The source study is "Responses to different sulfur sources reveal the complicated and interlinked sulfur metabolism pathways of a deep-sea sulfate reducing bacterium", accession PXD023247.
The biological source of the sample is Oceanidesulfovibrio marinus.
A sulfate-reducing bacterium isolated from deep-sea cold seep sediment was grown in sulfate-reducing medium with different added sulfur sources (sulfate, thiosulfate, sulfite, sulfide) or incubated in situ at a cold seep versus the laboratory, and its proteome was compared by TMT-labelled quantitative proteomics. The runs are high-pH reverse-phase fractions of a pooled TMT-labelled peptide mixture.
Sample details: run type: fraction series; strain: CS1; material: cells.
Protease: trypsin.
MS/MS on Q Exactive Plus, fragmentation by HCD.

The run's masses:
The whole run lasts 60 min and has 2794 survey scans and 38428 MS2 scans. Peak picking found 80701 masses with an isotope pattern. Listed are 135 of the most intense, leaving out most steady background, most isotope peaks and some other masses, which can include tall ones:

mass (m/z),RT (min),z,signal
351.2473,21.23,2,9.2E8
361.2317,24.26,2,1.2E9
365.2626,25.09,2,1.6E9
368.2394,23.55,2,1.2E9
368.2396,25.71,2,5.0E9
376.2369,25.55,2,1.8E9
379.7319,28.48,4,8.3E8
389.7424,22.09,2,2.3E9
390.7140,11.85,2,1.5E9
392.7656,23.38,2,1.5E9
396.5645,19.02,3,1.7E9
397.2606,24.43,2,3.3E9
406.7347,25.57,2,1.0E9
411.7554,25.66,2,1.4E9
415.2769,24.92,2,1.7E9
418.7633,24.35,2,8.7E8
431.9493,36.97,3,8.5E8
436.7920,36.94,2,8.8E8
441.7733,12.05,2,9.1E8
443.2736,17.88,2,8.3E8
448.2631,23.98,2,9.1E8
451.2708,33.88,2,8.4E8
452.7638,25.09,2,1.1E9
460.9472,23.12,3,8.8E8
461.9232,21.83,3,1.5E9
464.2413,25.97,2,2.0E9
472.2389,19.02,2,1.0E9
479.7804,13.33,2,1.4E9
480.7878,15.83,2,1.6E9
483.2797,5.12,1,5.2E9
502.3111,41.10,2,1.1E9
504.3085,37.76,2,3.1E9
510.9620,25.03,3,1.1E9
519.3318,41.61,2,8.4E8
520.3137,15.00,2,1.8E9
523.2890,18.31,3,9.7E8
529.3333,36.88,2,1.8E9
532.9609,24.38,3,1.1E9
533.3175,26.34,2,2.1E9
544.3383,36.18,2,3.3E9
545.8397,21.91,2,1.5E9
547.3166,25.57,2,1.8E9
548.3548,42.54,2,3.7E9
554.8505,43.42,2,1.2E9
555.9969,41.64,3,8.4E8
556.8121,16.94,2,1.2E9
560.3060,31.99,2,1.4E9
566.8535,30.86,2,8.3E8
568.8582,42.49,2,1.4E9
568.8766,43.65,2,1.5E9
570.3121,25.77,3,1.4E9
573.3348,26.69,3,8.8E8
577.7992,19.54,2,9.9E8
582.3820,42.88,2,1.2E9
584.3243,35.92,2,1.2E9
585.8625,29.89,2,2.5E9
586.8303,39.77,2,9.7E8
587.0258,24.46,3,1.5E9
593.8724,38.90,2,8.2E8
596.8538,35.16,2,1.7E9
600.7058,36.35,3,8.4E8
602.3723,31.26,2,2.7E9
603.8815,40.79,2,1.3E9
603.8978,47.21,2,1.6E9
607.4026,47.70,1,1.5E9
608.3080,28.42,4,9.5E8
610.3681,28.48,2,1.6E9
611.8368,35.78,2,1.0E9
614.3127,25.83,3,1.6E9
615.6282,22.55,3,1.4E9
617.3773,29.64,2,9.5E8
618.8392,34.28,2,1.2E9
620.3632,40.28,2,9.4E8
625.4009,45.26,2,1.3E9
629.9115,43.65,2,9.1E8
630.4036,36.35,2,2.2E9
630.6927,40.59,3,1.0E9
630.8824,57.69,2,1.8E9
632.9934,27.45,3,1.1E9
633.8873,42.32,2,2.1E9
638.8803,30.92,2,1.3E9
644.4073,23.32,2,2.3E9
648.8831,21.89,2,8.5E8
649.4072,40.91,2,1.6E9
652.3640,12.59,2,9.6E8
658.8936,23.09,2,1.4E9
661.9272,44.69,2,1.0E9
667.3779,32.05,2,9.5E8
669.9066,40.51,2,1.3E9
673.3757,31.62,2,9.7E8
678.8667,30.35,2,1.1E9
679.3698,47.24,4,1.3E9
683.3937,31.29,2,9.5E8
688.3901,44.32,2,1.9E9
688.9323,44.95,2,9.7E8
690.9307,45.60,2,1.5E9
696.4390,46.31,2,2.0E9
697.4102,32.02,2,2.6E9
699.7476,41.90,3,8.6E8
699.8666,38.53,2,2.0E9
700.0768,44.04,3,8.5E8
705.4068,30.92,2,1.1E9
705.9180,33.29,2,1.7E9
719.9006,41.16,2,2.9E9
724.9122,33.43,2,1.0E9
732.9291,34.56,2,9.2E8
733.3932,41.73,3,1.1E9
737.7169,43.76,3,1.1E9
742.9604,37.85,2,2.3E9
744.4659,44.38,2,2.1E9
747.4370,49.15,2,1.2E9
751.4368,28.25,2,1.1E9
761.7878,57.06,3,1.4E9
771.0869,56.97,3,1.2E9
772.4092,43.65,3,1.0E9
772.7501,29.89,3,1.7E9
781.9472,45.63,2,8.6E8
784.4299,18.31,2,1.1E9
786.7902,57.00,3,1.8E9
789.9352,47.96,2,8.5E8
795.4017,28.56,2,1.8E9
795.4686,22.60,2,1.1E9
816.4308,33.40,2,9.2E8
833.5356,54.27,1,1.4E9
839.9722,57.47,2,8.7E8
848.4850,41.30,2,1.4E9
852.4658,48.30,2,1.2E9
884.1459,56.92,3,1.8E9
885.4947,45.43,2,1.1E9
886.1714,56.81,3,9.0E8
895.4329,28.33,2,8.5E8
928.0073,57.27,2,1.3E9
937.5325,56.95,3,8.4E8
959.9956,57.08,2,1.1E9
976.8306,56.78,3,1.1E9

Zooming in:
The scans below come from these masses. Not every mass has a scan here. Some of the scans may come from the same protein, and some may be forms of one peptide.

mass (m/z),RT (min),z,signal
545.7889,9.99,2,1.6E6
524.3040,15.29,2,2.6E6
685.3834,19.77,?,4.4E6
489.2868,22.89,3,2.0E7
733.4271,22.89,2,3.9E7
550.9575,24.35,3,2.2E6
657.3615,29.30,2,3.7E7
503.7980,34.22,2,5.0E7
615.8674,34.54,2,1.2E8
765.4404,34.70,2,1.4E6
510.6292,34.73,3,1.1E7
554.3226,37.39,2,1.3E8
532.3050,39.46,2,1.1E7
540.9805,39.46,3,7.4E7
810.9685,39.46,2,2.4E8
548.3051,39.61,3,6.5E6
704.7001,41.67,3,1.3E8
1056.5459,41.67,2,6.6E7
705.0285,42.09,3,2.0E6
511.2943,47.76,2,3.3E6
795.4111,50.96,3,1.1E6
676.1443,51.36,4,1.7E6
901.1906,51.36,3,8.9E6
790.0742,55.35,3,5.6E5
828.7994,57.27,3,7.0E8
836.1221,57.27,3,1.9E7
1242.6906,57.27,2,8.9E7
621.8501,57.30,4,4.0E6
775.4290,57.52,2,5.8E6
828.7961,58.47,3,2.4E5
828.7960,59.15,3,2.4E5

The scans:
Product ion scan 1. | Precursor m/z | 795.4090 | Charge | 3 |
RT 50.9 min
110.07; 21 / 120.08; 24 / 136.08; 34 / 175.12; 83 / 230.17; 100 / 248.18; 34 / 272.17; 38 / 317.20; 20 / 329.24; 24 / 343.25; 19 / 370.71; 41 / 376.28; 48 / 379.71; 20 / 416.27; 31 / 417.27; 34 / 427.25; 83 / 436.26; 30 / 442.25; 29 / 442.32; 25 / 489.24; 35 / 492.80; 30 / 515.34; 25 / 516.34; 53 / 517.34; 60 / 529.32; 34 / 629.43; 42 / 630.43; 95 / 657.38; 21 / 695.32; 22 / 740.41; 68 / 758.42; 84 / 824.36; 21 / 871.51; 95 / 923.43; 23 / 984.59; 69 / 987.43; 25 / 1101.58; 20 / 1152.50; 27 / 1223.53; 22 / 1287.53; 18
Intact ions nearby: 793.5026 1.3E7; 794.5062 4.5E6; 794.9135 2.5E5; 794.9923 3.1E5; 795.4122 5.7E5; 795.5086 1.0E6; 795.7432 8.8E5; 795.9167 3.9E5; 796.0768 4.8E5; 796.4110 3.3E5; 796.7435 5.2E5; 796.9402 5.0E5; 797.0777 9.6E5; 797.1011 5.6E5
Peptide call: (+229.16)-AIN(+0.98)GATILIANDYEMEM(+15.99)IR 60% or (+229.16)-AIN(+0.98)GATILIANDYEM(+15.99)EMIR 35%
Protein: Carbohydrate kinase family protein (DQK91_09390, A0A6P1ZHZ5)
Fragment assignments under the best match: 136.08 [immonium Y]; 175.12 [y1]; 230.17 [tag ion]; 529.32 [b3]; 657.38 [b5]; 695.32 [y5]; 740.41 [b6-H2O]; 758.42 [b6]; 824.36 [y6]; 871.51 [b7]; 923.43 [y7-CH4SO]; 984.59 [b8]; 987.43 [y7]; 1152.50 [y9-CH4SO]; 1223.53 [y10-CH4SO]; 1287.53 [y10]

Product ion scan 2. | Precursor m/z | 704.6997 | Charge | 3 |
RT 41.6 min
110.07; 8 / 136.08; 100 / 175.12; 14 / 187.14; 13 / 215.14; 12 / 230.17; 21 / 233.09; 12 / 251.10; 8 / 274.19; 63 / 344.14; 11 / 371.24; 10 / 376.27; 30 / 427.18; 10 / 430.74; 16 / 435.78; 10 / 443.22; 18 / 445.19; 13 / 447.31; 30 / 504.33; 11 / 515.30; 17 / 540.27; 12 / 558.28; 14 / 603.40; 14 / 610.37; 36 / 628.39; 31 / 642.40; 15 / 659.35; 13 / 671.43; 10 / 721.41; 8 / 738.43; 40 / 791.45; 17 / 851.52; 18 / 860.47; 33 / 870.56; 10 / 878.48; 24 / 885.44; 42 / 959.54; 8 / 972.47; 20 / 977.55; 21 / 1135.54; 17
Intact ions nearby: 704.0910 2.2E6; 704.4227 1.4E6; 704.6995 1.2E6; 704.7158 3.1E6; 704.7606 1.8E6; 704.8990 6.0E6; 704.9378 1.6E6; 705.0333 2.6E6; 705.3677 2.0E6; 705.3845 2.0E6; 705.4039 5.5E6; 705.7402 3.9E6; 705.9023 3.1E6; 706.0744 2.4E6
Peptide call: (+229.16)-VGELYSVYSPENGVDVR 99%
Protein: Alkyl hydroperoxide reductase C (DQK91_16965, A0A6P1ZCI2)
Fragment assignments: 136.08 [immonium Y]; 175.12 [y1]; 230.17 [tag ion]; 233.09 [internal YS-H2O]; 251.10 [internal YS]; 274.19 [y2]; 443.22 [y8^2+]; 515.30 [b3]; 610.37 [b4-H2O]; 628.39 [b4]; 659.35 [y6]; 791.45 [b5]; 860.47 [b6-H2O]; 878.48 [b6]; 885.44 [y8]; 959.54 [b7-H2O]; 972.47 [y9]; 977.55 [b7]; 1135.54 [y10]

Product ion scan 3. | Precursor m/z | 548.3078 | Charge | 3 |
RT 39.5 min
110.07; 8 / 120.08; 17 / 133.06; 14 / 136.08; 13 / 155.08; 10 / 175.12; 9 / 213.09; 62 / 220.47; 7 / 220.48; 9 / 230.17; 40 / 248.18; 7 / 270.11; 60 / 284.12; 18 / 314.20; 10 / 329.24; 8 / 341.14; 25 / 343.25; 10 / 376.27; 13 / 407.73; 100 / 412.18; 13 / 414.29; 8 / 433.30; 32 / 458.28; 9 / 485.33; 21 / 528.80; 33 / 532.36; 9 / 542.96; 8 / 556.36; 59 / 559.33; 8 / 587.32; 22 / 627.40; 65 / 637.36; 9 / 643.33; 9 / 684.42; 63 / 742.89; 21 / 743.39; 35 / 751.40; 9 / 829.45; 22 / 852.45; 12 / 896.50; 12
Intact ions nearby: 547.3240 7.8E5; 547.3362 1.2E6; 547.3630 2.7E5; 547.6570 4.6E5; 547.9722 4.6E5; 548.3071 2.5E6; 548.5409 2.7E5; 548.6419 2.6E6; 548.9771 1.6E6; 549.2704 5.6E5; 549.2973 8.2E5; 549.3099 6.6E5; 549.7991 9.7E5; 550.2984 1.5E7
Peptide call: no reliable match

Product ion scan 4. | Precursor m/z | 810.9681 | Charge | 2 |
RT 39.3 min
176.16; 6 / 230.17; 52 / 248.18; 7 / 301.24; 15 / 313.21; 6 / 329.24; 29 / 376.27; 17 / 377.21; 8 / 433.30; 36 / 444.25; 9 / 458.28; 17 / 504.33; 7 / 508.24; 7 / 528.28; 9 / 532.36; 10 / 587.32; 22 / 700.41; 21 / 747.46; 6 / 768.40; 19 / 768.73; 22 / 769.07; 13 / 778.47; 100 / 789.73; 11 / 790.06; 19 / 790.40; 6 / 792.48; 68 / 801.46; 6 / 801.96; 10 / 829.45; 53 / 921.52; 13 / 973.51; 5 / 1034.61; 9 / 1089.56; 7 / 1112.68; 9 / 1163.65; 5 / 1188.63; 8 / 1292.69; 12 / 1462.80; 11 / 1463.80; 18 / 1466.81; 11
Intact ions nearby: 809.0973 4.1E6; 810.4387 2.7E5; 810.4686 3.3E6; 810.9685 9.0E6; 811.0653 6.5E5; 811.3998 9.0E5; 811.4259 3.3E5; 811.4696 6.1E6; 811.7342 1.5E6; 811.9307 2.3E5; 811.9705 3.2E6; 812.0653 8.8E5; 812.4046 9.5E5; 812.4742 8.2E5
Peptide call: (+229.16)-VEELEPYVGK(+229.16) 99%
Protein: Uncharacterized protein (E8L03_09630, A0ABX6NEY7)
Fragment assignments: 230.17 [tag ion]; 301.24 [a1]; 329.24 [b1]; 376.27 [y1]; 433.30 [y2]; 458.28 [b2]; 532.36 [y3]; 587.32 [b3]; 700.41 [b4]; 792.48 [y5]; 801.96 [precursor-H2O^2+]; 829.45 [b5]; 921.52 [y6]; 1034.61 [y7]; 1089.56 [b7]; 1163.65 [y8]; 1188.63 [b8]; 1292.69 [y9]

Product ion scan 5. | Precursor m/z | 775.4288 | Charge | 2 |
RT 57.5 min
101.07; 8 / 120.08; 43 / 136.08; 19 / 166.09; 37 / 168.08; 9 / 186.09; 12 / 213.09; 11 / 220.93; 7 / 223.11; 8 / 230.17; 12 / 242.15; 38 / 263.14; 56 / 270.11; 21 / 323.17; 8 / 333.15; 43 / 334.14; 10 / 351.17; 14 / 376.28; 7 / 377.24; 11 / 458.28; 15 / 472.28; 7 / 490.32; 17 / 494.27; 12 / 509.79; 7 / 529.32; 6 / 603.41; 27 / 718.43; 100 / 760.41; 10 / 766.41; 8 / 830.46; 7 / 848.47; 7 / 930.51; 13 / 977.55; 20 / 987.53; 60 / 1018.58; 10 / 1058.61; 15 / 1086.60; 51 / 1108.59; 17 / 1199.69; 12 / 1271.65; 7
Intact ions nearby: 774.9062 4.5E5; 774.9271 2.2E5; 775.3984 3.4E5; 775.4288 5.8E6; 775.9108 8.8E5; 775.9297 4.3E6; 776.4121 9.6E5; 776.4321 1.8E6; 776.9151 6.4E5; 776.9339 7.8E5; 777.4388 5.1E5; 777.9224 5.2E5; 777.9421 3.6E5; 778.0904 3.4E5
Peptide call: (+229.16)-FLIDPDGVIQGF 99%
Protein: Alkyl hydroperoxide reductase C (DQK91_16965, A0A6P1ZCI2)
Fragment assignments: 101.07 [immonium Q]; 120.08 [immonium F]; 166.09 [y1]; 186.09 [internal QG]; 213.09 [internal DP]; 223.11 [y2]; 230.17 [tag ion]; 242.15 [internal IQ]; 270.11 [internal PDG]; 333.15 [y3-H2O]; 334.14 [y3-NH3]; 351.17 [y3]; 377.24 [b1]; 490.32 [b2]; 603.41 [b3]; 718.43 [b4]; 930.51 [b6]; 987.53 [b7]; 1058.61 [a8]; 1086.60 [b8]; 1199.69 [b9]

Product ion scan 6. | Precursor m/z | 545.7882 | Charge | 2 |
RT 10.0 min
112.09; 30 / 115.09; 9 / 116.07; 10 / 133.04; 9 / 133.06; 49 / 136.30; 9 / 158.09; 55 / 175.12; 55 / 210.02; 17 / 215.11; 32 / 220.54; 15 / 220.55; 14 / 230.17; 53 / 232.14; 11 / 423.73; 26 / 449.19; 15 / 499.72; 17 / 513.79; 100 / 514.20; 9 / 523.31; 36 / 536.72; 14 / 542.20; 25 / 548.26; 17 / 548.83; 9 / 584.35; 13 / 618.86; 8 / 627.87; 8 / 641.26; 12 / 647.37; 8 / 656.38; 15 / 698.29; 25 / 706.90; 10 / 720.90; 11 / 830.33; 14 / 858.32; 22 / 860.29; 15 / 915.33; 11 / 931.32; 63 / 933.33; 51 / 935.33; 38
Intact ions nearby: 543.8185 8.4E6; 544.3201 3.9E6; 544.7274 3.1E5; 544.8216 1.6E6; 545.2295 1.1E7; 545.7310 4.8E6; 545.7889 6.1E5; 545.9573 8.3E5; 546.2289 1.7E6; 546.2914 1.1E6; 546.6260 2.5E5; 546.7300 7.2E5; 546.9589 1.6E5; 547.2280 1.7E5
Peptide call: unidentified

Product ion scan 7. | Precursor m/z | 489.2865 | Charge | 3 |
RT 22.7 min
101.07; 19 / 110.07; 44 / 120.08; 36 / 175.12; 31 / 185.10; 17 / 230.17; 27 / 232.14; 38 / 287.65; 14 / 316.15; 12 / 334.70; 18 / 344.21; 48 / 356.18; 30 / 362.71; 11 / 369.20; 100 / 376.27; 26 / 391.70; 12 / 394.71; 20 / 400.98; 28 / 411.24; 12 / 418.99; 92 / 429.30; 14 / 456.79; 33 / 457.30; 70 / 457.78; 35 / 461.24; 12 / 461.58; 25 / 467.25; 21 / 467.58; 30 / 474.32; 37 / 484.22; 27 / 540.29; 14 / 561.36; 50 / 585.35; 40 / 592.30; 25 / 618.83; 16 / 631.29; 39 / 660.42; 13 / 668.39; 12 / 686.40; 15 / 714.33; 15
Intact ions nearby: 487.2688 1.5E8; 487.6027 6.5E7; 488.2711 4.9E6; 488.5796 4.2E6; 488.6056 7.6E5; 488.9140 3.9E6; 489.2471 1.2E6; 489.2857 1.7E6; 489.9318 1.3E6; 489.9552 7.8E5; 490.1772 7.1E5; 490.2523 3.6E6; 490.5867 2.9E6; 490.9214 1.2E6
Peptide call: (+229.16)-GGTM(+15.99)ITVGQK(+229.16) 90%
Protein: Alkyl hydroperoxide reductase C (DQK91_16965, A0A6P1ZCI2)
Fragment assignments: 101.07 [immonium Q]; 230.17 [tag ion]; 344.21 [b2]; 376.27 [y1]; 561.36 [y3]; 592.30 [b4]; 660.42 [y4]
Further peaks fit a co-eluting peptide: (+229.16)-NLQTM(+15.99)FDHGR/3 at m/z 488.58, with 175.12 [y1]; 232.14 [y2]; 369.20 [y3]; 457.30 [b2]; 484.22 [y4]; 585.35 [b3]; 631.29 [y5]; 686.40 [b4]

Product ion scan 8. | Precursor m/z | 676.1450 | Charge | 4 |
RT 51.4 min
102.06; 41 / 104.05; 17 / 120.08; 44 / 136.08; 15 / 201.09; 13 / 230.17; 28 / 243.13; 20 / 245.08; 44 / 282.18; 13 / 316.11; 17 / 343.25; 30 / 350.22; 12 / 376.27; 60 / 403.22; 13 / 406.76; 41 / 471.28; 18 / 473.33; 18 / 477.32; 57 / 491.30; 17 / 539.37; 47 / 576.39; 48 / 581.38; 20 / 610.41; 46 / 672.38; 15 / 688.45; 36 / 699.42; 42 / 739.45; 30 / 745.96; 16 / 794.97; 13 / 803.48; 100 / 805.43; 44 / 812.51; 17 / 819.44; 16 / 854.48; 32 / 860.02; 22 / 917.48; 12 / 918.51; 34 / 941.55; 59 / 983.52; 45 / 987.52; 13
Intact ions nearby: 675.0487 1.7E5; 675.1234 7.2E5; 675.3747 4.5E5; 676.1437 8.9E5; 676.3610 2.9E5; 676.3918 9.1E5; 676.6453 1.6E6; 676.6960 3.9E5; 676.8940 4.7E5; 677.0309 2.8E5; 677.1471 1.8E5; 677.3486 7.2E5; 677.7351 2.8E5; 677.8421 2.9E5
Peptide call: (+229.16)-LPVAEDELN(+0.98)DTIK(+229.16)DIVTK(+229.16) 98%
Protein: Uncharacterized protein (E8L03_09630, A0ABX6NEY7)
Fragment assignments: 102.06 [immonium E]; 201.09 [internal AE]; 230.17 [tag ion]; 243.13 [internal EL]; 245.08 [internal ED]; 316.11 [internal AED]; 343.25 [b1]; 376.27 [y1]; 477.32 [y2]; 539.37 [b3]; 576.39 [y3]; 581.38 [y6^2+]; 610.41 [b4]; 688.45 [y8^2+]; 739.45 [b5]; 745.96 [y9^2+]; 794.97 [y10-NH3^2+]; 803.48 [y10^2+]; 854.48 [b6]; 860.02 [y11^2+]; 983.52 [b7]

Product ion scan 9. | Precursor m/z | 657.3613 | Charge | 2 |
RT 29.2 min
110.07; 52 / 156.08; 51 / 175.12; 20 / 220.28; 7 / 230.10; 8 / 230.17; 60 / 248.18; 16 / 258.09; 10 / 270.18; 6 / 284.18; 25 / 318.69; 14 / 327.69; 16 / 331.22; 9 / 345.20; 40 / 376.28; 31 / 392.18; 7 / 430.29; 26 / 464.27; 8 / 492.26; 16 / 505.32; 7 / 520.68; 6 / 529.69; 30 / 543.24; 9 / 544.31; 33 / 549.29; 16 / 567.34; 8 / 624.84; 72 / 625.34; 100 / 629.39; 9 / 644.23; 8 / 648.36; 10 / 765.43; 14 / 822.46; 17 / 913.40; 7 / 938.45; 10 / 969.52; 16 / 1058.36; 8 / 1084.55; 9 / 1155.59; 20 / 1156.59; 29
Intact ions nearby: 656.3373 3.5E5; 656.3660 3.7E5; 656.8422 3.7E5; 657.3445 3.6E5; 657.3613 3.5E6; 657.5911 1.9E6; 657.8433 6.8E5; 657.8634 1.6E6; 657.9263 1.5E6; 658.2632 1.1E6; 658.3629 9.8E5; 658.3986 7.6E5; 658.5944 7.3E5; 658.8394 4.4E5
Peptide call: (+229.16)-DFGPYEK(+229.16) 99%
Protein: Carbohydrate kinase family protein (DQK91_09390, A0A6P1ZHZ5)
Fragment assignments: 230.17 [tag ion]; 345.20 [b1]; 376.28 [y1]; 464.27 [a2]; 492.26 [b2]; 505.32 [y2]; 549.29 [b3]; 648.36 [precursor-H2O^2+]; 765.43 [y4]; 822.46 [y5]; 938.45 [b6]; 969.52 [y6]

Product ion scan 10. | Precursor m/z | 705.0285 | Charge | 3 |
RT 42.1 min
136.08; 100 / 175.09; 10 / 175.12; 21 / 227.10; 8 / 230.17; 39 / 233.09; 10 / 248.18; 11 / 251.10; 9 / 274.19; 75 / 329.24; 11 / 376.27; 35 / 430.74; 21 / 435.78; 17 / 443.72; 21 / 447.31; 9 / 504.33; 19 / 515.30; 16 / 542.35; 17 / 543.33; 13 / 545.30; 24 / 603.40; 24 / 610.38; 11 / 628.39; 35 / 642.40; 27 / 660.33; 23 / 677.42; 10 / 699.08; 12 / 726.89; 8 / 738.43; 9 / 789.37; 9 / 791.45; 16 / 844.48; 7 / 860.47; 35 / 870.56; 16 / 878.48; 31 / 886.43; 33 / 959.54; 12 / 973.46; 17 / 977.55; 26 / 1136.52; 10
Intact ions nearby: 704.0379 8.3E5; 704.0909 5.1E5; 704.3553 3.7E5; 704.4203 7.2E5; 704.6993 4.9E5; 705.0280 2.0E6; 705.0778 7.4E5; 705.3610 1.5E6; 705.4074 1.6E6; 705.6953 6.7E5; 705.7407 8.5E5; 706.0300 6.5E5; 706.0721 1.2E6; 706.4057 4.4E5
Compared with scan 2, this peptide measures about 0.99 Da heavier. Shared peaks include that scan's b3, b4, b5, b6, b7, y1 and y2. Moved by the same mass, divided by the ion's charge: scan 2's y6 to 660.33, y8 to 886.43, y8^2+ to 443.72, y9 to 973.46, y10 to 1136.52.
Peptide call: (+229.16)-VGELYSVYSPEN(+0.98)GVDVR 99%
Protein: Alkyl hydroperoxide reductase C (DQK91_16965, A0A6P1ZCI2)
Fragment assignments: 136.08 [immonium Y]; 175.12 [y1]; 227.10 [internal PE]; 230.17 [tag ion]; 233.09 [internal YS-H2O]; 251.10 [internal YS]; 274.19 [y2]; 329.24 [b1]; 443.72 [y8^2+]; 515.30 [b3]; 545.30 [y5]; 610.38 [b4-H2O]; 628.39 [b4]; 660.33 [y6]; 789.37 [y7]; 791.45 [b5]; 860.47 [b6-H2O]; 878.48 [b6]; 886.43 [y8]; 959.54 [b7-H2O]; 973.46 [y9]; 977.55 [b7]; 1136.52 [y10]

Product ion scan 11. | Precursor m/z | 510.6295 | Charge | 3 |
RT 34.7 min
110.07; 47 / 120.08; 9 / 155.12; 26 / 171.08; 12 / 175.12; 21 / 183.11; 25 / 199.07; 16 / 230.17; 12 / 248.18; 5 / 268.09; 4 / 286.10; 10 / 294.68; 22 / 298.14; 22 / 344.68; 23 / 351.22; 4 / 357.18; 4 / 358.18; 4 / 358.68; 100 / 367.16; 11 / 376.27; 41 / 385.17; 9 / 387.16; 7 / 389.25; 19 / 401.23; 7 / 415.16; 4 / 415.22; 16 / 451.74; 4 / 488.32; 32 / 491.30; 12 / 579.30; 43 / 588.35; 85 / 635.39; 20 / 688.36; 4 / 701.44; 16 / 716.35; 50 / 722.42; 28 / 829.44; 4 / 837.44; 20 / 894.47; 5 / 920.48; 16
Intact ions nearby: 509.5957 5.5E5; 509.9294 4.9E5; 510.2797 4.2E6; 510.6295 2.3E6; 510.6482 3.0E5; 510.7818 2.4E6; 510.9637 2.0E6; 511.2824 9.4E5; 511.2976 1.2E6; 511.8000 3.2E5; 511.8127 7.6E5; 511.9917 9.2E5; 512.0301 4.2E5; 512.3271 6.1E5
Peptide call: (+229.16)-FSDHILPDK(+229.16) 99%
Protein: Carbohydrate kinase family protein (DQK91_09390, A0A6P1ZHZ5)
Fragment assignments: 110.07 [immonium H]; 120.08 [immonium F]; 230.17 [tag ion]; 294.68 [y3^2+]; 351.22 [y4^2+]; 358.68 [b4^2+]; 376.27 [y1]; 415.22 [b5^2+]; 491.30 [y2]; 579.30 [b3]; 588.35 [y3]; 688.36 [a4]; 701.44 [y4]; 716.35 [b4]; 829.44 [b5]

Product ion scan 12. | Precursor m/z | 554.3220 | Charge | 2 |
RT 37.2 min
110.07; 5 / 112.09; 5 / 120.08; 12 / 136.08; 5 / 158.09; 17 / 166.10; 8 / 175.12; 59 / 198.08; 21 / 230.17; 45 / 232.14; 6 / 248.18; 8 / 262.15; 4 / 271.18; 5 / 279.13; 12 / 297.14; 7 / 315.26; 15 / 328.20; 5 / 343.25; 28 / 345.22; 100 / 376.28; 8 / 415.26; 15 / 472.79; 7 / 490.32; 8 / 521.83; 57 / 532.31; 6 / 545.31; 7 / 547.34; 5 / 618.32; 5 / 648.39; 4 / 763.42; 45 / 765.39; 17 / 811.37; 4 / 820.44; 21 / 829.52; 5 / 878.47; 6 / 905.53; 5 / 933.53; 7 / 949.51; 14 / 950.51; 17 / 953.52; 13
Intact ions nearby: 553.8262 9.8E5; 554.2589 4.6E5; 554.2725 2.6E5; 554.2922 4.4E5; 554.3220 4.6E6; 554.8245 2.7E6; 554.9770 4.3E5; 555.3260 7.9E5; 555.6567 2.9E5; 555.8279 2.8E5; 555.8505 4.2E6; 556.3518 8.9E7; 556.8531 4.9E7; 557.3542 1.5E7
Peptide call: (+229.16)-LFGTDGLR 99%
Protein: Phosphoglucosamine mutase (glmM, A0ABX6NFN6)
Fragment assignments: 112.09 [immonium R-NH3]; 120.08 [immonium F]; 158.09 [y1-NH3]; 175.12 [y1]; 230.17 [tag ion]; 271.18 [y2-NH3]; 315.26 [a1]; 328.20 [y3-NH3]; 343.25 [b1]; 345.22 [y3]; 490.32 [b2]; 545.31 [precursor-H2O^2+]; 547.34 [b3]; 618.32 [y6]; 648.39 [b4]; 763.42 [b5]; 765.39 [y7]; 820.44 [b6]; 905.53 [a7]; 933.53 [b7]

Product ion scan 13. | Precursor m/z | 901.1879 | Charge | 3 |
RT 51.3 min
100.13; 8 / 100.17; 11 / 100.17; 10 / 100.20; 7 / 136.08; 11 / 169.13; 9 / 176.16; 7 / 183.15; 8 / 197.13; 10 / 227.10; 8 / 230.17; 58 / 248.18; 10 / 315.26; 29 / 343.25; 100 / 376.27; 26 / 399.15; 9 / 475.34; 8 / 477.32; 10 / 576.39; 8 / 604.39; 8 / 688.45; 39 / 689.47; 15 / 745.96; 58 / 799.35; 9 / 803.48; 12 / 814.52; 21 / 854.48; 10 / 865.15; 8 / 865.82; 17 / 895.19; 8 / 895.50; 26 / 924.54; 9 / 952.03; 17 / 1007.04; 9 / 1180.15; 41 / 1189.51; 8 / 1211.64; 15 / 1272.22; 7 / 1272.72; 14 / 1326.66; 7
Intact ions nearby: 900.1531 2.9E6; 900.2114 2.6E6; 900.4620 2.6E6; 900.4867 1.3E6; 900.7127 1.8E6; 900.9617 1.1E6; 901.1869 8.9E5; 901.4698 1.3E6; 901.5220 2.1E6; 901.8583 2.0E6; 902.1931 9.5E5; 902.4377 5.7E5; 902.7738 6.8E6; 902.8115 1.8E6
The same neutral mass as scan 8, at another charge and at about the same time. The peaks in common include scan 8's b1, b6, y1, y2, y3, y8^2+, y9^2+ and y10^2+.
Peptide call: (+229.16)-LPVAEDELN(+0.98)DTIK(+229.16)DIVTK(+229.16) 99%
Protein: Uncharacterized protein (E8L03_09630, A0ABX6NEY7)
Fragment assignments: 169.13 [internal PV-CO]; 197.13 [internal PV]; 230.17 [tag ion]; 315.26 [a1]; 343.25 [b1]; 376.27 [y1]; 477.32 [y2]; 576.39 [y3]; 688.45 [y8^2+]; 689.47 [y4]; 745.96 [y9^2+]; 803.48 [y10^2+]; 854.48 [b6]; 895.19 [precursor-H2O^3+]; 924.54 [y12^2+]; 1007.04 [b14^2+]; 1180.15 [y17^2+]; 1211.64 [b9]; 1326.66 [b10]

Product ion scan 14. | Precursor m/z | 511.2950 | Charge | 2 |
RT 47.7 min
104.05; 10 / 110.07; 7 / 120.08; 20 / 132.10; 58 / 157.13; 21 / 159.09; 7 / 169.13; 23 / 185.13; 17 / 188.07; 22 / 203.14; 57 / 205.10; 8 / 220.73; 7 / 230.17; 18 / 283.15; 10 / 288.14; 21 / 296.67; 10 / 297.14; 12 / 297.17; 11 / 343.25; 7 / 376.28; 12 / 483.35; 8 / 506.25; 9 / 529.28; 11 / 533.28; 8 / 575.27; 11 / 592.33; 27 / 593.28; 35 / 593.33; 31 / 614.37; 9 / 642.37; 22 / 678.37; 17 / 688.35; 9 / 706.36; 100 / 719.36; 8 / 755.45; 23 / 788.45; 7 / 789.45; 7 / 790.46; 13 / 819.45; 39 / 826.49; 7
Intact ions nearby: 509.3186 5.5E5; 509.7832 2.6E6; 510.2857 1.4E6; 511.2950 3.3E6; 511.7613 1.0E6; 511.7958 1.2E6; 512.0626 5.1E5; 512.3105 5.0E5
Peptide call: (+229.16)-M(+15.99)ESILAL 99%
Protein: Uncharacterized protein (E8L03_09630, A0ABX6NEY7)
Fragment assignments: 104.05 [immonium M]; 132.10 [y1]; 185.13 [y2-H2O]; 203.14 [y2]; 230.17 [tag ion]; 506.25 [b2]; 529.28 [b3-CH4SO]; 575.27 [b3-H2O]; 593.28 [b3]; 642.37 [b4-CH4SO]; 678.37 [a4]; 688.35 [b4-H2O]; 706.36 [b4]; 755.45 [b5-CH4SO]; 819.45 [b5]; 826.49 [b6-CH4SO]

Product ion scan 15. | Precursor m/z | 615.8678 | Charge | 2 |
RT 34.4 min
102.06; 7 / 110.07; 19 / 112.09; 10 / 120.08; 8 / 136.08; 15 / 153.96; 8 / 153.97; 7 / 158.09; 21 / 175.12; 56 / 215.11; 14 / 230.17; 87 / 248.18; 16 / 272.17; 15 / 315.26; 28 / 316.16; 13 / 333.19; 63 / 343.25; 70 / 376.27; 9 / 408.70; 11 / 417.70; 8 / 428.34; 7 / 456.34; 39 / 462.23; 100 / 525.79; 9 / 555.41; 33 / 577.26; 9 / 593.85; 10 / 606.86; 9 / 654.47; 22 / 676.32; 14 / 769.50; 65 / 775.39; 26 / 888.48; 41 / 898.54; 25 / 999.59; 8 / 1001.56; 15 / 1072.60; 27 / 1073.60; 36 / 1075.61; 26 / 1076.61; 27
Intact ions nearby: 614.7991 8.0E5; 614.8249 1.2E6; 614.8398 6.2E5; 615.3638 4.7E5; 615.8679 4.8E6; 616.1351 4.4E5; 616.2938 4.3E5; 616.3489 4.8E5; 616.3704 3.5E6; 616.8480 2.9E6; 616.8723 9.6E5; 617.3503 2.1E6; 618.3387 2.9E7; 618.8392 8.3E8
Peptide call: (+229.16)-LIVVDETGR 99%
Protein: Phosphoglucosamine mutase (glmM, A0ABX6NFN6)
Fragment assignments: 102.06 [immonium E]; 112.09 [immonium R-NH3]; 158.09 [y1-NH3]; 175.12 [y1]; 215.11 [y2-NH3]; 230.17 [tag ion]; 315.26 [a1]; 316.16 [y3-NH3]; 333.19 [y3]; 343.25 [b1]; 428.34 [a2]; 456.34 [b2]; 462.23 [y4]; 555.41 [b3]; 577.26 [y5]; 606.86 [precursor-H2O^2+]; 654.47 [b4]; 676.32 [y6]; 769.50 [b5]; 775.39 [y7]; 888.48 [y8]; 898.54 [b6]; 999.59 [b7]

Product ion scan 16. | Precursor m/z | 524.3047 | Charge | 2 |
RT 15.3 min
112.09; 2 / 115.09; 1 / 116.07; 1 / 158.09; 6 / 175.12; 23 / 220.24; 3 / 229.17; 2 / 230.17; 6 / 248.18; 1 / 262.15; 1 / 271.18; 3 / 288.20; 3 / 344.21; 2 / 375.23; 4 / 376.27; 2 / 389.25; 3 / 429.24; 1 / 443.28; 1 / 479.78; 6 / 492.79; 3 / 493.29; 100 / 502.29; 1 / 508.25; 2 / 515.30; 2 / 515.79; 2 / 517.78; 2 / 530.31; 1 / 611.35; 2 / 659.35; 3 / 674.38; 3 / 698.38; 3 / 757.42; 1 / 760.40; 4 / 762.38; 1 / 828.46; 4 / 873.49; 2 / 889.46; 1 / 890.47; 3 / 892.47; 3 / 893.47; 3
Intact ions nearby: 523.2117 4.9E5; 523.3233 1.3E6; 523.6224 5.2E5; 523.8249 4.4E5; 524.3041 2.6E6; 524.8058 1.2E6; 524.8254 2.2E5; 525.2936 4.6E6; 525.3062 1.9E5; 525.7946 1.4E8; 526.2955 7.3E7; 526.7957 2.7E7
Peptide call: (+229.16)-NVSETLR 99%
Protein: Alkyl hydroperoxide reductase C (DQK91_16965, A0A6P1ZCI2)
Fragment assignments: 112.09 [immonium R-NH3]; 158.09 [y1-NH3]; 175.12 [y1]; 230.17 [tag ion]; 271.18 [y2-NH3]; 288.20 [y2]; 344.21 [b1]; 389.25 [y3]; 443.28 [b2]; 515.30 [precursor-H2O^2+]; 515.79 [precursor-NH3^2+]; 530.31 [b3]; 659.35 [b4]; 760.40 [b5]; 873.49 [b6]

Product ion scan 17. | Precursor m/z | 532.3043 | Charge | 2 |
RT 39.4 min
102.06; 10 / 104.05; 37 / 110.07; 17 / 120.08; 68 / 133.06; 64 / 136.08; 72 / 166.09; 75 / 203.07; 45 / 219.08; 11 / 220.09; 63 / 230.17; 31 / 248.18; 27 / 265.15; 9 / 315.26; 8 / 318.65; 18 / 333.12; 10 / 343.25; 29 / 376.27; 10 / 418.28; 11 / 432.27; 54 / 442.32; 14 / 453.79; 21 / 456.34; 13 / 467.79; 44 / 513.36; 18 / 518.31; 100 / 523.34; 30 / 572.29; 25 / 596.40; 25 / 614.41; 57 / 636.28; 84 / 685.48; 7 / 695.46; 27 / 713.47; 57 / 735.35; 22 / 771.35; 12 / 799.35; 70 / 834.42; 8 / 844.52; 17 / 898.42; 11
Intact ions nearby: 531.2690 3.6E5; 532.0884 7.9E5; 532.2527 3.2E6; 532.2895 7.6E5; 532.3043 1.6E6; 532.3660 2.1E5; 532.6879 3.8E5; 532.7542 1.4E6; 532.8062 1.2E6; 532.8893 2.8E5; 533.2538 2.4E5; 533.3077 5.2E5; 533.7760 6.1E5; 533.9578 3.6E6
Peptide call: (+229.16)-LVATVMSN 99%
Protein: Phosphoglucosamine mutase (glmM, A0ABX6NFN6)
Fragment assignments: 104.05 [immonium M]; 133.06 [y1]; 203.07 [y2-NH3]; 220.09 [y2]; 230.17 [tag ion]; 315.26 [a1]; 333.12 [y3-H2O]; 343.25 [b1]; 442.32 [b2]; 513.36 [b3]; 596.40 [b4-H2O]; 614.41 [b4]; 685.48 [a5]; 695.46 [b5-H2O]; 713.47 [b5]; 844.52 [b6]

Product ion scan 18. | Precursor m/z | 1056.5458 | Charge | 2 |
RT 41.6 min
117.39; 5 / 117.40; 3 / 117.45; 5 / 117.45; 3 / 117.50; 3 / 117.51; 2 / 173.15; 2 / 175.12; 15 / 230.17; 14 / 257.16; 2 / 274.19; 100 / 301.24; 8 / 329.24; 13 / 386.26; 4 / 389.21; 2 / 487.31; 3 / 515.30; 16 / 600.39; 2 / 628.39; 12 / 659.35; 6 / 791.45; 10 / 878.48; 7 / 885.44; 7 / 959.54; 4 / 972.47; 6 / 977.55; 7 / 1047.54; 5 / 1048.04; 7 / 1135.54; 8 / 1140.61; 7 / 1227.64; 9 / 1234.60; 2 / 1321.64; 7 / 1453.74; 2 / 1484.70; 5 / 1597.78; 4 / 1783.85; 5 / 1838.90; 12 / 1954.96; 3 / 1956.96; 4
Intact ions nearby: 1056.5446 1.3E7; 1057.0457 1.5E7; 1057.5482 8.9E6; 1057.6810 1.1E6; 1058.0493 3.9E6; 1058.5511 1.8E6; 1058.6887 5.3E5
Same neutral mass as scan 2, at another charge and at about the same time. Shared peaks include that scan's b6, b7, y1, y2, y6, y8, y9 and y10.
Peptide call: (+229.16)-VGELYSVYSPENGVDVR 99%
Protein: Alkyl hydroperoxide reductase C (DQK91_16965, A0A6P1ZCI2)
Fragment assignments: 175.12 [y1]; 230.17 [tag ion]; 257.16 [y2-NH3]; 274.19 [y2]; 301.24 [a1]; 329.24 [b1]; 386.26 [b2]; 389.21 [y3]; 487.31 [a3]; 515.30 [b3]; 600.39 [a4]; 628.39 [b4]; 659.35 [y6]; 791.45 [b5]; 878.48 [b6]; 885.44 [y8]; 959.54 [b7-H2O]; 972.47 [y9]; 977.55 [b7]; 1047.54 [precursor-H2O^2+]; 1048.04 [precursor-NH3^2+]; 1135.54 [y10]; 1140.61 [b8]; 1227.64 [b9]; 1234.60 [y11]; 1321.64 [y12]; 1453.74 [b11]; 1484.70 [y13]; 1597.78 [y14]; 1783.85 [y16]; 1838.90 [b15]

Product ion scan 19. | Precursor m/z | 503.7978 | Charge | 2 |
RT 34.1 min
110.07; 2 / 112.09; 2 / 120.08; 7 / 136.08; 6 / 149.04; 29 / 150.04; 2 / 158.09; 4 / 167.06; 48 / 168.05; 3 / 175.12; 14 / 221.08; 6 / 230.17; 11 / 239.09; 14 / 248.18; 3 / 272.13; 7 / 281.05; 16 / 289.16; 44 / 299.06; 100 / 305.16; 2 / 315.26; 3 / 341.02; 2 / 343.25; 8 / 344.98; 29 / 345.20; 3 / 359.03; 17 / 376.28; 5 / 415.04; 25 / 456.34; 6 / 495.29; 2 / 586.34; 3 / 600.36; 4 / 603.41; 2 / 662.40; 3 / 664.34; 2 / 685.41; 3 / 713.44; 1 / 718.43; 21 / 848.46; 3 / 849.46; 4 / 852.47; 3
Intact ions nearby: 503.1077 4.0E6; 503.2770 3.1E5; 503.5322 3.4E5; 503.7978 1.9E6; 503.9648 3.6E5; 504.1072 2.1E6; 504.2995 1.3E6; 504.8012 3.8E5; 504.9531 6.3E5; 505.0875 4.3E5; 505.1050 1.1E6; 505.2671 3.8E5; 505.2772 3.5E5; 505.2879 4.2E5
Peptide call: (+229.16)-DIGAVFR 90%
Protein: diguanylate cyclase (E8L03_11350, A0ABX6NFU5)
Fragment assignments: 112.09 [immonium R-NH3]; 120.08 [immonium F]; 158.09 [y1-NH3]; 175.12 [y1]; 230.17 [tag ion]; 305.16 [y2-NH3]; 345.20 [b1]; 495.29 [precursor-NH3^2+]; 586.34 [b4]; 662.40 [y6]; 685.41 [b5]

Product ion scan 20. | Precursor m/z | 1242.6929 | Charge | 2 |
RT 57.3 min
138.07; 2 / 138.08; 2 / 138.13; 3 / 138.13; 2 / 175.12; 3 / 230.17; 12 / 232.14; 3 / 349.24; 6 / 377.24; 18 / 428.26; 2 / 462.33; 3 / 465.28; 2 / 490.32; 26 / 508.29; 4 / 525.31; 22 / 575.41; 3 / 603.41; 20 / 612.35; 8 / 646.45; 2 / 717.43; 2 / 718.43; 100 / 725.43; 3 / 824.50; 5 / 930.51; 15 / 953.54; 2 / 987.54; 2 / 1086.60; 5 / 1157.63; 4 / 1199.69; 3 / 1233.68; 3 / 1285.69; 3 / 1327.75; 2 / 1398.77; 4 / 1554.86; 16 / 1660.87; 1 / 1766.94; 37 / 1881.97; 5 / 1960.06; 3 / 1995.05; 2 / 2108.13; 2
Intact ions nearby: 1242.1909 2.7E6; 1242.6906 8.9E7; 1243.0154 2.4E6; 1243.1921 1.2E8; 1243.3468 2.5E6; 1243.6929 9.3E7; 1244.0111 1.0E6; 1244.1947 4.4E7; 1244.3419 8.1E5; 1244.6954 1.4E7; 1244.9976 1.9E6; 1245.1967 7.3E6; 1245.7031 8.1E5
Relative to scan 5, the neutral mass is about 934.53 Da heavier. Recurring here: scan 5's b1, b2, b3, b4, b6, b7, b8 and b9. Moved by the same mass: scan 5's y2 to 1157.63 (y11 here), y3 to 1285.69 (y12 here).
Peptide call: (+229.16)-FLIDPDGVIQGFEVLSPPVGR 99%
Protein: Alkyl hydroperoxide reductase C (DQK91_16965, A0A6P1ZCI2)
Fragment assignments: 175.12 [y1]; 230.17 [tag ion]; 232.14 [y2]; 349.24 [a1]; 377.24 [b1]; 428.26 [y4]; 462.33 [a2]; 490.32 [b2]; 508.29 [y5-NH3]; 525.31 [y5]; 575.41 [a3]; 603.41 [b3]; 612.35 [y6]; 718.43 [b4]; 725.43 [y7]; 824.50 [y8]; 930.51 [b6]; 953.54 [y9]; 987.54 [b7]; 1086.60 [b8]; 1157.63 [y11]; 1199.69 [b9]; 1233.68 [precursor-H2O^2+]; 1285.69 [y12]; 1327.75 [b10]; 1398.77 [y13]; 1554.86 [y15]; 1660.87 [b13]; 1766.94 [y17]; 1881.97 [y18]; 1960.06 [b16]; 1995.05 [y19]; 2108.13 [y20]

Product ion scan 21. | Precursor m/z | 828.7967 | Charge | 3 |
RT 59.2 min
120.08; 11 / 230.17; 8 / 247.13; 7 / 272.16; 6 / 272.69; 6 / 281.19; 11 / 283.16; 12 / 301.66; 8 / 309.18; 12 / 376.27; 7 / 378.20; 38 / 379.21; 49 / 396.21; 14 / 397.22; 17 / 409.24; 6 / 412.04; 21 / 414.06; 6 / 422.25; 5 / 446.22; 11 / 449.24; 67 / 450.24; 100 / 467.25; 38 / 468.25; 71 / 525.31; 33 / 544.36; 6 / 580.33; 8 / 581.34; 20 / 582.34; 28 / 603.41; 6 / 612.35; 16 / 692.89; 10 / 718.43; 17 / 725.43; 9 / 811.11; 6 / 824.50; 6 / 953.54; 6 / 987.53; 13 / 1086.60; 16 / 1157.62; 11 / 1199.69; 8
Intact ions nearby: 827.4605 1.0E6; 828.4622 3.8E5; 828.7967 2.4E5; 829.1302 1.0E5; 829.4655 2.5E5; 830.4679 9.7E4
Same neutral mass as scan 20, in a different charge state, but 2 min later. Shared peaks include scan 20's b8, b9, y5, y6, y7, y8, y9 and y11.
Peptide call: (+229.16)-FLIDPDGVIQGFEVLSPPVGR 99%
Protein: Alkyl hydroperoxide reductase C (DQK91_16965, A0A6P1ZCI2)
Fragment assignments: 120.08 [immonium F]; 230.17 [tag ion]; 525.31 [y5]; 603.41 [b3]; 612.35 [y6]; 718.43 [b4]; 725.43 [y7]; 824.50 [y8]; 953.54 [y9]; 987.53 [b7]; 1086.60 [b8]; 1157.62 [y11]; 1199.69 [b9]

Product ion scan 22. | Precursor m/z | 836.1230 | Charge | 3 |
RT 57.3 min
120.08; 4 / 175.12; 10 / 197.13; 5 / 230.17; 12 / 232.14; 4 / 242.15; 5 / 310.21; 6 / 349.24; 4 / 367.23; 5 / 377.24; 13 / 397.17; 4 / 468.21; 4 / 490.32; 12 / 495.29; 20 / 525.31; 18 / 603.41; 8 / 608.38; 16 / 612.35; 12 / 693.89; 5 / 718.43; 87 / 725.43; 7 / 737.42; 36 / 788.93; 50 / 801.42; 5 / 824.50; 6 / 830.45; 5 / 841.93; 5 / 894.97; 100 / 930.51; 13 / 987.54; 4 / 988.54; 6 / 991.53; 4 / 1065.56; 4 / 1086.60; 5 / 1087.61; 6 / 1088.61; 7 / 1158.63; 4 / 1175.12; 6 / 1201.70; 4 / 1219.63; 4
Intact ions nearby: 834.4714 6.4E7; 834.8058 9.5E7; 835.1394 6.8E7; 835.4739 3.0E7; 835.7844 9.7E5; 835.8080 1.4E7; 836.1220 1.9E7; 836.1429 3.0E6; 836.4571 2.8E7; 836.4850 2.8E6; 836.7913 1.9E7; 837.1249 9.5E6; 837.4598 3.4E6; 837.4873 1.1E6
Against scan 20, the neutral mass is about 21.98 Da heavier. Shared peaks include scan 20's b7, b8, y1, y2, y5, y6, y7 and y8.
Peptide call: (+229.16)-FLIDPDGVIQGFEVLSPPVGR plus a sodium ion in place of a proton (+21.982 Da), site not determined 90%
Protein: Alkyl hydroperoxide reductase C (DQK91_16965, A0A6P1ZCI2)
Fragment assignments: 120.08 [immonium F]; 175.12 [y1]; 197.13 [internal PV]; 230.17 [tag ion]; 232.14 [y2]; 242.15 [internal IQ]; 349.24 [a1]; 377.24 [b1]; 490.32 [b2]; 525.31 [y5]; 603.41 [b3]; 612.35 [y6]; 718.43 [b4]; 725.43 [y7]; 788.93 [y15^2+]; 824.50 [y8]; 830.45 [precursor-NH3^3+]; 894.97 [y17^2+]; 930.51 [b6]; 987.54 [b7]; 1065.56 [y20^2+]; 1086.60 [b8]; 1087.61 [b8 iso1]; 1088.61 [b8 iso2]

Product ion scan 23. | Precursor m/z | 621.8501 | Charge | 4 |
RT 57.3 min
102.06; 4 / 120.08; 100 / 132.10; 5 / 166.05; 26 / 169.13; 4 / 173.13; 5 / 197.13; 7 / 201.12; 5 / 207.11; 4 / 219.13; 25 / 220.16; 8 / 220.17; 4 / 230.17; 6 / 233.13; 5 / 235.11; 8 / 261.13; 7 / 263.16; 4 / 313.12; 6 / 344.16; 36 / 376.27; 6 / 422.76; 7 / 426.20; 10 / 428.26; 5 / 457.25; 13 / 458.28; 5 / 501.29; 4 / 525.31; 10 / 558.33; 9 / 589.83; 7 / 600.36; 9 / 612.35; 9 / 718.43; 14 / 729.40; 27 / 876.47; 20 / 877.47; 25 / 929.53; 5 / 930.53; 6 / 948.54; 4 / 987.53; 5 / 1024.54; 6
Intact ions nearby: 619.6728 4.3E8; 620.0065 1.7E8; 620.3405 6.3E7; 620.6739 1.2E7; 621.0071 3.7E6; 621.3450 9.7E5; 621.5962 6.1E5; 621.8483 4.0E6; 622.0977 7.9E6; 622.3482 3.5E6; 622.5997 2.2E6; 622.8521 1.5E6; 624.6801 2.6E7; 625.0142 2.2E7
Same neutral mass as scan 20, in a different charge state and at about the same time. Recurring here: scan 20's b4, b7, y4, y5 and y6.
Peptide call: (+229.16)-FLIDPDGVIQGFEVLSPPVGR 90%
Protein: Alkyl hydroperoxide reductase C (DQK91_16965, A0A6P1ZCI2)
Fragment assignments: 102.06 [immonium E]; 120.08 [immonium F]; 230.17 [tag ion]; 263.16 [y5^2+]; 428.26 [y4]; 525.31 [y5]; 612.35 [y6]; 718.43 [b4]; 987.53 [b7]

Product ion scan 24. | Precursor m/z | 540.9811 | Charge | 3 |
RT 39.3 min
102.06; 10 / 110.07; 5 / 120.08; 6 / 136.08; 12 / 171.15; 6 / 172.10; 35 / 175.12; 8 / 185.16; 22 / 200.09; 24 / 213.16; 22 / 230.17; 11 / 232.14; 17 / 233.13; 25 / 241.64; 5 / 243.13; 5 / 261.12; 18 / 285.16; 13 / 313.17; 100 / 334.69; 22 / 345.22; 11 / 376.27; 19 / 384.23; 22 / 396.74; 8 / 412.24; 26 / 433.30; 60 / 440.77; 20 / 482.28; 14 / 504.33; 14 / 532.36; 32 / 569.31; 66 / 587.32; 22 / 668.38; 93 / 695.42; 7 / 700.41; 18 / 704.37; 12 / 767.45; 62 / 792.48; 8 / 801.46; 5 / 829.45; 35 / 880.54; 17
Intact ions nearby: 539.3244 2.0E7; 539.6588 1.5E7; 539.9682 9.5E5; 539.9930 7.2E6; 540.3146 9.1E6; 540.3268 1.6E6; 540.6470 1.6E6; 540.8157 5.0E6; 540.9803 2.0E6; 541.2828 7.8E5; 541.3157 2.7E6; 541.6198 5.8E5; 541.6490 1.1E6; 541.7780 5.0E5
Same neutral mass as scan 4, at another charge and at about the same time. Shared peaks include that scan's b3, b4, b5, y1, y2, y3 and y5.
Peptide call: (+229.16)-VEELEPYVGK(+229.16) 99%
Protein: Uncharacterized protein (E8L03_09630, A0ABX6NEY7)
Fragment assignments: 102.06 [immonium E]; 136.08 [immonium Y]; 230.17 [tag ion]; 376.27 [y1]; 396.74 [y5^2+]; 433.30 [y2]; 532.36 [y3]; 569.31 [b3-H2O]; 587.32 [b3]; 695.42 [y4]; 700.41 [b4]; 792.48 [y5]; 801.46 [a5]; 829.45 [b5]

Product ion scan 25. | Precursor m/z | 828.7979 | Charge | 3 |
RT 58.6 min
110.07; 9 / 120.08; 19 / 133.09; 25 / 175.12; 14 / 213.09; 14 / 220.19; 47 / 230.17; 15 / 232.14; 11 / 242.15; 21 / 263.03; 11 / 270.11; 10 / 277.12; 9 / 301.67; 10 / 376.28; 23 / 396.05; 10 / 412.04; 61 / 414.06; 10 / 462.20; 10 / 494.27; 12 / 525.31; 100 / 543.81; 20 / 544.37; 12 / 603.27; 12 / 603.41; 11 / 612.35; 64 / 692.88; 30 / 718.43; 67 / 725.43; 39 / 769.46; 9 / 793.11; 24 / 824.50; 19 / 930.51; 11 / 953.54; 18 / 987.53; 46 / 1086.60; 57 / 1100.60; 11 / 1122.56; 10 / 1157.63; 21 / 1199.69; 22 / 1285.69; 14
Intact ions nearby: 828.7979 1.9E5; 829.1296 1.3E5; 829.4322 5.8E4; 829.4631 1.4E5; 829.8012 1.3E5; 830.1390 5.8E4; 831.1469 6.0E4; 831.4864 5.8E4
Same neutral mass as scan 23, in a different charge state. Shared peaks include scan 23's b4, b7, y5 and y6.
Peptide call: (+229.16)-FLIDPDGVIQGFEVLSPPVGR 99%
Protein: Alkyl hydroperoxide reductase C (DQK91_16965, A0A6P1ZCI2)
Fragment assignments: 120.08 [immonium F]; 175.12 [y1]; 213.09 [internal DP]; 230.17 [tag ion]; 232.14 [y2]; 242.15 [internal IQ]; 270.11 [internal PDG]; 277.12 [internal FE]; 462.20 [internal QGFE]; 525.31 [y5]; 603.41 [b3]; 612.35 [y6]; 718.43 [b4]; 725.43 [y7]; 824.50 [y8]; 930.51 [b6]; 953.54 [y9]; 987.53 [b7]; 1086.60 [b8]; 1100.60 [y10]; 1157.63 [y11]; 1199.69 [b9]; 1285.69 [y12]

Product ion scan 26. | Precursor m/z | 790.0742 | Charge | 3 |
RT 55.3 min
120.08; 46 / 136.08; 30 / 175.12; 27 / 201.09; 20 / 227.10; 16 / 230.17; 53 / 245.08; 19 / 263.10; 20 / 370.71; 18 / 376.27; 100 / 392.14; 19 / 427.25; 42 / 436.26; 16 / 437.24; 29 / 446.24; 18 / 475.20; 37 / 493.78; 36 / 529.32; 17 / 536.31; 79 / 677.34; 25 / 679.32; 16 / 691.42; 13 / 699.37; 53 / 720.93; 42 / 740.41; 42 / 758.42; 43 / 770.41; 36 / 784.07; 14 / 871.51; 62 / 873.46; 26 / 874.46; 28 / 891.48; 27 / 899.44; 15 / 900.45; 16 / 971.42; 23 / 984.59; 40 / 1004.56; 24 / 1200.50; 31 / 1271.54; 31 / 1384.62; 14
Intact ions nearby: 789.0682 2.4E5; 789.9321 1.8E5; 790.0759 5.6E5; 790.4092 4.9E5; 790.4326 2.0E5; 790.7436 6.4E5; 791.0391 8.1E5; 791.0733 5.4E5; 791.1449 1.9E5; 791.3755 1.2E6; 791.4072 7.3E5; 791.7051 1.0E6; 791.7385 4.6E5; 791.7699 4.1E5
Peptide call: (+229.16)-AIN(+0.98)GATILIANDYEMEMIR 95%
Protein: Carbohydrate kinase family protein (DQK91_09390, A0A6P1ZHZ5)
Fragment assignments: 136.08 [immonium Y]; 175.12 [y1]; 230.17 [tag ion]; 529.32 [b3]; 679.32 [y5]; 740.41 [b6-H2O]; 758.42 [b6]; 784.07 [precursor-H2O^3+]; 871.51 [b7]; 984.59 [b8]; 1200.50 [y9]; 1271.54 [y10]; 1384.62 [y11]

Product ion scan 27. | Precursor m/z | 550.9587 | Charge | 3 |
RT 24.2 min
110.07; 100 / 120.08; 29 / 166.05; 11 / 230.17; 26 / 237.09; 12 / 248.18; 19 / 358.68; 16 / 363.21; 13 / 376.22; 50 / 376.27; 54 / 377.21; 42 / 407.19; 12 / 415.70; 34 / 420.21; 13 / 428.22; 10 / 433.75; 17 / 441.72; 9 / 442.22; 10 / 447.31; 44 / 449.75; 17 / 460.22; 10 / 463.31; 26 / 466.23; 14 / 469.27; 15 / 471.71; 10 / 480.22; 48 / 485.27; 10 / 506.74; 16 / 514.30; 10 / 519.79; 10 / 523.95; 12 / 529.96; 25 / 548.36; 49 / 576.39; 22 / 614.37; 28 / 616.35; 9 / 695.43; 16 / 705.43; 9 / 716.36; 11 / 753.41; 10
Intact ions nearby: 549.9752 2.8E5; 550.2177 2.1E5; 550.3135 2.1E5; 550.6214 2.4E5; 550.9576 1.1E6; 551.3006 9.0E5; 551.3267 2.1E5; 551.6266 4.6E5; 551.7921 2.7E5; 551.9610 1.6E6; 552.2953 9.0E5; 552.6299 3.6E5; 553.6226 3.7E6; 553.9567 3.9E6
Peptide call: (+229.16)-M(+15.99)W(+31.99)VDHELSK(+229.16) 85%
Protein: Alkyl hydroperoxide reductase C (DQK91_16965, A0A6P1ZCI2)
Fragment assignments: 110.07 [immonium H]; 230.17 [tag ion]; 376.27 [y1]; 377.21 [b1]; 463.31 [y2]; 519.79 [y7-H2O^2+]; 576.39 [y3]; 705.43 [y4]

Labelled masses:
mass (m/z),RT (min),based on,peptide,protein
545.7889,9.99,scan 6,not assigned,-
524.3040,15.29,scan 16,(+229.16)-NVSETLR,Alkyl hydroperoxide reductase C (A0A6P1ZCI2)
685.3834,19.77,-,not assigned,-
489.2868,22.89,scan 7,(+229.16)-GGTM(+15.99)ITVGQK(+229.16),Alkyl hydroperoxide reductase C (A0A6P1ZCI2)
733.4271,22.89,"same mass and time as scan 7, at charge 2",(+229.16)-GGTM(+15.99)ITVGQK(+229.16),Alkyl hydroperoxide reductase C (A0A6P1ZCI2)
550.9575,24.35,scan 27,(+229.16)-M(+15.99)W(+31.99)VDHELSK(+229.16),Alkyl hydroperoxide reductase C (A0A6P1ZCI2)
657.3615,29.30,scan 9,(+229.16)-DFGPYEK(+229.16),Carbohydrate kinase family protein (A0A6P1ZHZ5)
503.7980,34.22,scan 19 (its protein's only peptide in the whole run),(+229.16)-DIGAVFR,diguanylate cyclase (A0ABX6NFU5) (rests on one peptide)
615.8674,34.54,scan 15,(+229.16)-LIVVDETGR,glmM
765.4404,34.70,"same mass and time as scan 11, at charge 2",(+229.16)-FSDHILPDK(+229.16),Carbohydrate kinase family protein (A0A6P1ZHZ5)
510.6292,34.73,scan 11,(+229.16)-FSDHILPDK(+229.16),Carbohydrate kinase family protein (A0A6P1ZHZ5)
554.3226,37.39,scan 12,(+229.16)-LFGTDGLR,glmM
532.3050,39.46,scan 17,(+229.16)-LVATVMSN,glmM
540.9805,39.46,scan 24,(+229.16)-VEELEPYVGK(+229.16),Uncharacterized protein (A0ABX6NEY7)
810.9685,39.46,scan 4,(+229.16)-VEELEPYVGK(+229.16),Uncharacterized protein (A0ABX6NEY7)
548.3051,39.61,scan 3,not assigned,-
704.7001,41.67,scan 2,(+229.16)-VGELYSVYSPENGVDVR,Alkyl hydroperoxide reductase C (A0A6P1ZCI2)
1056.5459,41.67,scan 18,(+229.16)-VGELYSVYSPENGVDVR,Alkyl hydroperoxide reductase C (A0A6P1ZCI2)
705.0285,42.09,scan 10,(+229.16)-VGELYSVYSPEN(+0.98)GVDVR,Alkyl hydroperoxide reductase C (A0A6P1ZCI2)
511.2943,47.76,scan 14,(+229.16)-M(+15.99)ESILAL,Uncharacterized protein (A0ABX6NEY7)
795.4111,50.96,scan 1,(+229.16)-AIN(+0.98)GATILIANDYEMEM(+15.99)IR (site uncertain),Carbohydrate kinase family protein (A0A6P1ZHZ5)
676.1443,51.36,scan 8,(+229.16)-LPVAEDELN(+0.98)DTIK(+229.16)DIVTK(+229.16),Uncharacterized protein (A0ABX6NEY7)
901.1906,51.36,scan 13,(+229.16)-LPVAEDELN(+0.98)DTIK(+229.16)DIVTK(+229.16),Uncharacterized protein (A0ABX6NEY7)
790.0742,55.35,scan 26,(+229.16)-AIN(+0.98)GATILIANDYEMEMIR,Carbohydrate kinase family protein (A0A6P1ZHZ5)
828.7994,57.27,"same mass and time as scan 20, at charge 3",(+229.16)-FLIDPDGVIQGFEVLSPPVGR,Alkyl hydroperoxide reductase C (A0A6P1ZCI2)
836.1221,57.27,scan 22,"(+229.16)-FLIDPDGVIQGFEVLSPPVGR, carrying a sodium ion in place of a proton (+21.982 Da) at an undetermined site",Alkyl hydroperoxide reductase C (A0A6P1ZCI2)
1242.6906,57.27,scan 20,(+229.16)-FLIDPDGVIQGFEVLSPPVGR,Alkyl hydroperoxide reductase C (A0A6P1ZCI2)
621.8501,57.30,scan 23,(+229.16)-FLIDPDGVIQGFEVLSPPVGR,Alkyl hydroperoxide reductase C (A0A6P1ZCI2)
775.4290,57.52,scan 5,(+229.16)-FLIDPDGVIQGF,Alkyl hydroperoxide reductase C (A0A6P1ZCI2)
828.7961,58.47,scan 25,(+229.16)-FLIDPDGVIQGFEVLSPPVGR,Alkyl hydroperoxide reductase C (A0A6P1ZCI2)
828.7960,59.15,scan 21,(+229.16)-FLIDPDGVIQGFEVLSPPVGR,Alkyl hydroperoxide reductase C (A0A6P1ZCI2)

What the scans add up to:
- Scans 1, 9, 11 and 26: 3 peptides of Carbohydrate kinase family protein (DQK91_09390, A0A6P1ZHZ5). These scans cover residues 21-29, 73-79 and 182-200 of its 311 residues.
- Scans 2, 5, 7, 10, 16, 18, 20, 21, 22, 23, 25 and 27: 6 peptides of Alkyl hydroperoxide reductase C (DQK91_16965, A0A6P1ZCI2). These scans cover residues 36-45, 119-127, 146-162 and 165-192 of its 241 residues.
- Scans 4, 8, 13, 14 and 24: 3 peptides of Uncharacterized protein (E8L03_09630, A0ABX6NEY7). These scans cover residues 11-17, 129-138 and 174-191 of its 247 residues.
- Scans 12, 15 and 17: 3 peptides of Phosphoglucosamine mutase (glmM, A0ABX6NFN6). These scans cover residues 5-12, 250-258 and 284-291 of its 450 residues.